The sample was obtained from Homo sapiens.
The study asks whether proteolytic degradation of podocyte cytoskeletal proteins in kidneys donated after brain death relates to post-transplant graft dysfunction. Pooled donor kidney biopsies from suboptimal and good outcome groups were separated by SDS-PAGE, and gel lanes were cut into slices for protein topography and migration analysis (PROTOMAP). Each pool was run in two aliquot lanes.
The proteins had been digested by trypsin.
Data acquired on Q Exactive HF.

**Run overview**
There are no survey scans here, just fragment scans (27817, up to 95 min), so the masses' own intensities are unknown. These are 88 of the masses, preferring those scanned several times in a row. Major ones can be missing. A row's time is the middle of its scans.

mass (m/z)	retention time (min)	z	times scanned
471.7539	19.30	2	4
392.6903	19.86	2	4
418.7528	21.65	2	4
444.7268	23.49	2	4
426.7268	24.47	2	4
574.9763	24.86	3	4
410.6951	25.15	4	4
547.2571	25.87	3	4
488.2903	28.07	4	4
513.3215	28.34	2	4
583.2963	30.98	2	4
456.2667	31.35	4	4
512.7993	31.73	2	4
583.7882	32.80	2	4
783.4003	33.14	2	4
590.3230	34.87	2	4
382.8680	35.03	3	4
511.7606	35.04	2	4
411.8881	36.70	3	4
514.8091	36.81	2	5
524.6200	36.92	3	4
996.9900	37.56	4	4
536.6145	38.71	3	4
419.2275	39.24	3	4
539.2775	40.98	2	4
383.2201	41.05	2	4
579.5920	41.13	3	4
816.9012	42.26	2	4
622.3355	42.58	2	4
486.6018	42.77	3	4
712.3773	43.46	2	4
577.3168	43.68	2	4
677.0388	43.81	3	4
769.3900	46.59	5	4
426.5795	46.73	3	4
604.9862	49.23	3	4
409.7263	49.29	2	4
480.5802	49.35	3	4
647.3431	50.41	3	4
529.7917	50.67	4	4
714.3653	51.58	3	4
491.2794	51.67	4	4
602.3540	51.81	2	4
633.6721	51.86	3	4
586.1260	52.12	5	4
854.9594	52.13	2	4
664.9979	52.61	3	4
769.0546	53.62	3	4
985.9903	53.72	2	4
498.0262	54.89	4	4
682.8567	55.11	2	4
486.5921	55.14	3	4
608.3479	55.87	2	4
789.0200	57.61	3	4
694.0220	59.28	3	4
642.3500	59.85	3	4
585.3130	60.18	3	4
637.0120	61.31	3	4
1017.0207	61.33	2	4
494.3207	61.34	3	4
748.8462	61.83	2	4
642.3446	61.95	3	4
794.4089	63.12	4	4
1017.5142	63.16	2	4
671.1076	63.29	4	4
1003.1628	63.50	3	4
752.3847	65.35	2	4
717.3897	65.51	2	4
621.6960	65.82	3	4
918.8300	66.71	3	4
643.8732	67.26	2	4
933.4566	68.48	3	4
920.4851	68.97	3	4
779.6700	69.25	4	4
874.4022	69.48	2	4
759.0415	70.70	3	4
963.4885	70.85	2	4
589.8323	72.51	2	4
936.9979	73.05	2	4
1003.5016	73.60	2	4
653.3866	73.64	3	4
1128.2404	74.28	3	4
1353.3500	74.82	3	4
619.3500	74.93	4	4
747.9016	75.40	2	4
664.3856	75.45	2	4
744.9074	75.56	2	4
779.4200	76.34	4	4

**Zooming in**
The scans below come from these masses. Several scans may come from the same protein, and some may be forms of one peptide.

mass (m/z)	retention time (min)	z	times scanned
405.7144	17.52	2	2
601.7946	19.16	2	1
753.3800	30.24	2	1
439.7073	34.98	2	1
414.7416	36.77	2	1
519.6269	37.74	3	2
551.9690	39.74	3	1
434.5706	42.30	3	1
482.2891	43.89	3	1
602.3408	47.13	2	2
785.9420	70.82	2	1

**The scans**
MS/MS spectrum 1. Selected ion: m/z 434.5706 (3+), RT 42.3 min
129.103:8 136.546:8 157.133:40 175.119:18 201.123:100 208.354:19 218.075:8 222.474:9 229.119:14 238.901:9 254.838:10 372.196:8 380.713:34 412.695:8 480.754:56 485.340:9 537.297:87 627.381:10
Putative peptide: DLLAEQRFPGR (0.90)
Annotation: 201.12 [a2], 537.30 [y9^2+], 480.75 [y8^2+], 380.71 [y6^2+], 175.12 [y1], 229.12 [b2]

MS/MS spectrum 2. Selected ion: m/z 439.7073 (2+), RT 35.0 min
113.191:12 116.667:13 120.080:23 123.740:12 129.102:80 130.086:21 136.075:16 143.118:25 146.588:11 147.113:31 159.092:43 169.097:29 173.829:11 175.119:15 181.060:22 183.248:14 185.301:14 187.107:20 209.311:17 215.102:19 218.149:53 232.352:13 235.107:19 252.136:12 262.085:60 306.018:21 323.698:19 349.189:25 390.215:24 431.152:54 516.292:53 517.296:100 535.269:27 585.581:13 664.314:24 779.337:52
Putative peptide: VDEWMAK (0.99)
Annotation: 129.10 [y1-H2O], 431.15 [internal DEW], 218.15 [y2], 779.34 [y6], 159.09 [immonium W], 147.11 [y1], 535.27 [y4], 349.19 [y3], 664.31 [y5], 130.09 [y1-NH3], 187.11 [a2], 215.10 [b2]

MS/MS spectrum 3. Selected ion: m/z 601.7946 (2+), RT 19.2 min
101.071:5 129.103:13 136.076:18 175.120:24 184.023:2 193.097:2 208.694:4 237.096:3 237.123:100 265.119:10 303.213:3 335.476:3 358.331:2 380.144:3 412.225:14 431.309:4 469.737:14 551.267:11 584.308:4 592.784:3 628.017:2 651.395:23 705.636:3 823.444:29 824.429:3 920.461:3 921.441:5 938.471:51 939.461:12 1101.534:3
Putative peptide: TYDGDGYKKR (0.99)
Annotation: 237.12 [a2], 938.47 [y8], 823.44 [y7], 175.12 [y1], 651.40 [y5], 136.08 [immonium Y], 469.74 [y8^2+], 412.23 [y7^2+], 551.27 [y9^2+], 265.12 [b2], 921.44 [y8-NH3], 431.31 [y3], 592.78 [prec-H2O^2+], 380.14 [b3], 920.46 [y8-H2O], 1101.53 [y9], 303.21 [y2]

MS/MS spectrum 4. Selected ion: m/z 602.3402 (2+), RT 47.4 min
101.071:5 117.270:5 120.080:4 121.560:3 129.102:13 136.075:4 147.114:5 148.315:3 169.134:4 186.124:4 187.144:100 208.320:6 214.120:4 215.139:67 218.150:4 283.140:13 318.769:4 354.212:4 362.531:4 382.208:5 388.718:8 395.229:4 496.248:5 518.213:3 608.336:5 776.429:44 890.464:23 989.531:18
Putative peptide: TLVNPANVTFK (0.99)
Annotation: 187.14 [a2], 215.14 [b2], 776.43 [y7], 890.46 [y8], 989.53 [y9], 283.14 [internal NPA], 129.10 [y1-H2O], 388.72 [y7^2+], 382.21 [internal VNPA], 147.11 [y1], 608.34 [y5], 214.12 [internal VN], 186.12 [internal VN-CO], 395.23 [y3], 120.08 [immonium F]

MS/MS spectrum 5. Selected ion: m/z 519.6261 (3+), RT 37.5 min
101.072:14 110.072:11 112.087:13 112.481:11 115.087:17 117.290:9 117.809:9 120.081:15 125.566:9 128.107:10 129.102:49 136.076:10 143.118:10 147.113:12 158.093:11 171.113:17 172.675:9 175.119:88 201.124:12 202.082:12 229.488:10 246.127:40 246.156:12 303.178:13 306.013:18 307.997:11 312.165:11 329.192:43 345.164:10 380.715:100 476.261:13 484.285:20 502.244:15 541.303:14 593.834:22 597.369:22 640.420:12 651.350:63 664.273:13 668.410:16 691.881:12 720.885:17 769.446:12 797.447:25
Against scan 1, this peptide measures about 255.17 Da heavier. Shared peaks include scan 1's y1 and y6^2+. Shifted by that mass: that scan's b2 to 484.29 (b4 here).
Putative peptide: VRDLLAEQRFPGR (0.99)
Annotation: 380.72 [y6^2+], 175.12 [y1], 651.35 [y11^2+], 329.19 [y3], 797.45 [b7], 593.83 [y10^2+], 597.37 [b5], 484.29 [b4], 720.89 [y12-NH3^2+], 668.41 [b6], 120.08 [b2-NH3^2+], 101.07 [immonium Q], 541.30 [b9^2+], 112.09 [immonium R-NH3], 476.26 [y4], 691.88 [b12^2+], 312.17 [y3-NH3], 158.09 [y1-NH3]

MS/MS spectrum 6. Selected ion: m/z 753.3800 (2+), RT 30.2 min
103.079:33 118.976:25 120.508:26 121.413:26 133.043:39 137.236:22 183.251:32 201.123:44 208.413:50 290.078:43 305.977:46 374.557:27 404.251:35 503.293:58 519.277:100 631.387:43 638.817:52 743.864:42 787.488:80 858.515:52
Putative peptide: EVC(+57.02)EEAGVKGTLGR via the M+1 peak (0.90)
Annotation: 787.49 [y8], 503.29 [y5], 858.52 [y9], 638.82 [y12^2+], 201.12 [a2], 631.39 [y6], 290.08 [internal C(+57.02)E], 743.86 [prec-H2O^2+], 133.04 [immonium C(cam)]

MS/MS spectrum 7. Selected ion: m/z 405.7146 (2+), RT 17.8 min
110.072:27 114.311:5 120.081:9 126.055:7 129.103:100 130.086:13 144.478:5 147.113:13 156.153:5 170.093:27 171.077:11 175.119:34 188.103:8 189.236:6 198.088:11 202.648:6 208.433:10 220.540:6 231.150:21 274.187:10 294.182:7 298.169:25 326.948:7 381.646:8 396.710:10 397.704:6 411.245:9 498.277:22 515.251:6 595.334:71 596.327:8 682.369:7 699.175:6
Putative peptide: QSPSHVR (0.99)
Annotation: 595.33 [y5], 175.12 [y1], 110.07 [immonium H], 298.17 [y5^2+], 498.28 [y4], 198.09 [b2-H2O], 396.71 [prec-H2O^2+], 274.19 [y2], 411.25 [y3], 188.10 [a2], 682.37 [y6]

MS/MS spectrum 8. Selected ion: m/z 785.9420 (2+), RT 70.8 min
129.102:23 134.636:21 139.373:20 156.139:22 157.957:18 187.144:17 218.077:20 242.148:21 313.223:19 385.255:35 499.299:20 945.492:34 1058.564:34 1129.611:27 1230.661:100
Putative peptide: LAGVTALSC(+71.04)WLPLR (0.35)
Annotation: 1230.66 [y10], 385.26 [y3], 945.49 [y7], 1129.61 [y9], 242.15 [b3]

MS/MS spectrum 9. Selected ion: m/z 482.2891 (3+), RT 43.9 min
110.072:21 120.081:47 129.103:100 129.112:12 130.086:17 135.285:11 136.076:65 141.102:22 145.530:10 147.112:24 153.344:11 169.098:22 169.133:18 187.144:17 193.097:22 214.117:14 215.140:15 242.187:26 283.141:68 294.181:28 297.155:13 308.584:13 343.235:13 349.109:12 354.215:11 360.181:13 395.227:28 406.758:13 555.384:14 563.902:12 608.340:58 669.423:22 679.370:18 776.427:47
Relative to scan 4, this peptide measures about 241.18 Da heavier. Shared peaks include scan 4's y1, y3, y5 and y7.
Putative peptide: LKTLVNPANVTFK (0.99)
Annotation: 129.10 [y1-H2O], 283.14 [internal NPA], 608.34 [y5], 120.08 [immonium F], 776.43 [y7], 294.18 [y2], 395.23 [y3], 242.19 [b2], 147.11 [y1], 669.42 [b6], 679.37 [y6], 130.09 [y1-NH3], 555.38 [b5], 343.24 [b3]

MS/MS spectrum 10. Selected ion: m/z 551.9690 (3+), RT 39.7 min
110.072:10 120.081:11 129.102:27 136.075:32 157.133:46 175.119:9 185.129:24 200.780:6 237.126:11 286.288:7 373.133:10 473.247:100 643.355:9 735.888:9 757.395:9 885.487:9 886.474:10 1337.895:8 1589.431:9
Putative peptide: ALIDQEVKNGIPSNR (0.90)
Annotation: 473.25 [y4], 157.13 [a2], 185.13 [b2], 237.13 [y4^2+], 373.13 [internal DQE], 757.40 [y7], 885.49 [y8], 175.12 [y1], 643.36 [y6]

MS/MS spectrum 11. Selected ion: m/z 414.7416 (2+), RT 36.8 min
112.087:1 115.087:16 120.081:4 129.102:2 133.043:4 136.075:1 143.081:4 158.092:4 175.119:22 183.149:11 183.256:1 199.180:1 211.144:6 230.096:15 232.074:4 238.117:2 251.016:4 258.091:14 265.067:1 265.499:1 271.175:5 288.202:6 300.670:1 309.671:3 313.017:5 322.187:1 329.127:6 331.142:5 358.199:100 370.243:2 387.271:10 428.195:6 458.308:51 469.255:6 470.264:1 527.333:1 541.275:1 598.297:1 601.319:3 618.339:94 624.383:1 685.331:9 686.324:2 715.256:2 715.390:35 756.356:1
Putative peptide: LPC(+57.02)AVLR (0.99)
Annotation: 358.20 [y6^2+], 618.34 [y5], 458.31 [y4], 715.39 [y6], 175.12 [y1], 230.10 [internal PC(+57.02)-CO], 258.09 [internal PC(+57.02)], 183.15 [a2], 387.27 [y3], 288.20 [y2], 329.13 [internal PC(+57.02)A], 211.14 [b2], 428.20 [internal PC(+57.02)AV], 331.14 [internal C(+57.02)AV], 271.18 [y2-NH3], 232.07 [internal C(+57.02)A], 158.09 [y1-NH3], 133.04 [immonium C(cam)], 309.67 [y5^2+], 370.24 [y3-NH3], 112.09 [immonium R-NH3], 541.28 [b5]

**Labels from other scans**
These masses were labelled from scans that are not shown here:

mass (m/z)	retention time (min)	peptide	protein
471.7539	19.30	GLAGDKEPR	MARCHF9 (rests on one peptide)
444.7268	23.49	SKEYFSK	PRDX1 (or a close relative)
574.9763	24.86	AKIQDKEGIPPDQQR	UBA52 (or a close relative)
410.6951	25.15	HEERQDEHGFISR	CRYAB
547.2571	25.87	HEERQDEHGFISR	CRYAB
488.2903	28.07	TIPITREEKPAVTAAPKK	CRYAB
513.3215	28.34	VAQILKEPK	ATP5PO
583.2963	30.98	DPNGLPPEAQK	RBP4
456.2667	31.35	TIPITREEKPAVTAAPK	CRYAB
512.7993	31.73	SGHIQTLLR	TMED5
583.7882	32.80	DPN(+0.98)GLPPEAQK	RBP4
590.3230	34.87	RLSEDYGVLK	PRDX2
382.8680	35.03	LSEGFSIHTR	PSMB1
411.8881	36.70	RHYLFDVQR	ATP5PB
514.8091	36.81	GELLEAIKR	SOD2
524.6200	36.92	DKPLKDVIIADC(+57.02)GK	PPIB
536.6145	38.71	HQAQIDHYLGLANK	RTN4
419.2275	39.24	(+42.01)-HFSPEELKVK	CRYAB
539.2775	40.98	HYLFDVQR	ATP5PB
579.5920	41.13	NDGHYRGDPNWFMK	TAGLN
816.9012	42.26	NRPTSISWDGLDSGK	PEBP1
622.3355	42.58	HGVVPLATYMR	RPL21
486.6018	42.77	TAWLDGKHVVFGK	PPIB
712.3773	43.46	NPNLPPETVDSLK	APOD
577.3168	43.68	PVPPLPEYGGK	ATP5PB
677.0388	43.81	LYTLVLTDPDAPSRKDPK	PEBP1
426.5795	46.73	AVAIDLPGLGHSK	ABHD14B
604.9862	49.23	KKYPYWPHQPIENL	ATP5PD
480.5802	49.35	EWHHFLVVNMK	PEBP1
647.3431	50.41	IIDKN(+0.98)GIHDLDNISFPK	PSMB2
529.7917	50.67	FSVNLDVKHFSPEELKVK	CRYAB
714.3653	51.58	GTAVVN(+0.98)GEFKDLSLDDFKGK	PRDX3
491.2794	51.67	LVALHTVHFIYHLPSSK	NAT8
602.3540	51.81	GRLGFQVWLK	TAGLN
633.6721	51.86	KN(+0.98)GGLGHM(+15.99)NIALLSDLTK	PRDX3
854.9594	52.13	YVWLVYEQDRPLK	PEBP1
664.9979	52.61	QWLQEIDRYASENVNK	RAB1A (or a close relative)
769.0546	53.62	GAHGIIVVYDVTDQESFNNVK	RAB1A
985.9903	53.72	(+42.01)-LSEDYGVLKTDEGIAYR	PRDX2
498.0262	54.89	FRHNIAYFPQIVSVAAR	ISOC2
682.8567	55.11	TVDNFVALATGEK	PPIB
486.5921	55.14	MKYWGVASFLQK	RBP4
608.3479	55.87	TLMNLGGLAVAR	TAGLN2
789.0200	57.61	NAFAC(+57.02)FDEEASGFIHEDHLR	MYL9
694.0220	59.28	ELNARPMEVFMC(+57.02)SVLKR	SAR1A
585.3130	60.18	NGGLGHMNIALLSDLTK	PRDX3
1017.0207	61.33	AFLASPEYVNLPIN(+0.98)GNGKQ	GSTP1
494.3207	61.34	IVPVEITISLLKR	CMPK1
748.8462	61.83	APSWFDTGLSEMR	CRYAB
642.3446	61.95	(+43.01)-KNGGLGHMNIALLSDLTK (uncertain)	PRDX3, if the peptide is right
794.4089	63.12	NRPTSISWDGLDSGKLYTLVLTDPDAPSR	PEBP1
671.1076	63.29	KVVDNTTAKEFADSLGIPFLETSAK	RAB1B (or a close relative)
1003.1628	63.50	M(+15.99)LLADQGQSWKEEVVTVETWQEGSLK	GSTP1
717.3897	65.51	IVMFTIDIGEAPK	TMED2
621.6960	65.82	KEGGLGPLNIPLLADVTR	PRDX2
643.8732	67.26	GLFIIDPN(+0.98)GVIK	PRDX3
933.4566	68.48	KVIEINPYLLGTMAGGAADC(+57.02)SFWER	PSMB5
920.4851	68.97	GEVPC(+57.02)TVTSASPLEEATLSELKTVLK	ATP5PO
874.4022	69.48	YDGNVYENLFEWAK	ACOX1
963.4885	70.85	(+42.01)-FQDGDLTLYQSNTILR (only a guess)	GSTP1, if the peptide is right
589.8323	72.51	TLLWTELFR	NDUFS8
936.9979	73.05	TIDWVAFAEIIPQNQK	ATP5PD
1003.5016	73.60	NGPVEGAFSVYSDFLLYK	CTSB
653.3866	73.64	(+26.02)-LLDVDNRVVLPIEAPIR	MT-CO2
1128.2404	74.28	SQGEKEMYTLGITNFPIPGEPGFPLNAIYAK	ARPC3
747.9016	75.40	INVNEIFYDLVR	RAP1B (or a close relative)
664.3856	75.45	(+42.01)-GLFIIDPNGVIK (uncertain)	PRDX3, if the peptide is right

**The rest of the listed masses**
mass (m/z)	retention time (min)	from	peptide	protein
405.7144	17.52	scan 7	QSPSHVR	HRNR, a contaminant
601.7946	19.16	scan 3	TYDGDGYKKR	NUDT3
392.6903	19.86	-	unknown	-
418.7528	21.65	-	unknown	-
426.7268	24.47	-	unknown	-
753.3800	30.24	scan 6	EVC(+57.02)EEAGVKGTLGR via the M+1 peak	NUDT3
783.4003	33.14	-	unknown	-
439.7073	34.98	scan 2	VDEWMAK	ERI3
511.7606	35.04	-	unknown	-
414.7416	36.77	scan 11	LPC(+57.02)AVLR	THEM6
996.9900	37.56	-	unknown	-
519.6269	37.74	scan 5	VRDLLAEQRFPGR	THEM6
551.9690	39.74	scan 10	ALIDQEVKNGIPSNR	LYPLA1
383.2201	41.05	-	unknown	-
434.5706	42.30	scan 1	DLLAEQRFPGR	THEM6
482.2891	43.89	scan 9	LKTLVNPANVTFK	LYPLA1
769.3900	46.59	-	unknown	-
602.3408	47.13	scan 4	TLVNPANVTFK	LYPLA1
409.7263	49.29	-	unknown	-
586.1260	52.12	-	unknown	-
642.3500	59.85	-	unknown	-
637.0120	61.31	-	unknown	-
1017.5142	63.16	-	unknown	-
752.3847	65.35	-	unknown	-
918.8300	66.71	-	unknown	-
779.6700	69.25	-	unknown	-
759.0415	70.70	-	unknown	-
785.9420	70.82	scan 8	LAGVTALSC(+71.04)WLPLR (only a guess)	LYPLA1, if the peptide is right
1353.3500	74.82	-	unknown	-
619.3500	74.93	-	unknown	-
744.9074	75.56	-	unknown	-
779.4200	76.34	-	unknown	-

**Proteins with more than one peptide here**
- Scans 1, 5 and 11: 3 peptides of Protein THEM6 (THEM6, Q8WUY1). These scans cover residues 27-33 and 41-53 of its 208 residues.
- Scans 3 and 6: 2 peptides of Diphosphoinositol polyphosphate phosphohydrolase 1 (NUDT3, O95989). These scans cover residues 11-20 and 66-79 of its 172 residues.
- Scans 4, 9 and 10: 3 peptides of Acyl-protein thioesterase 1 (LYPLA1, O75608). These scans cover residues 98-112 and 189-201 of its 230 residues. Scan 8 may belong here too.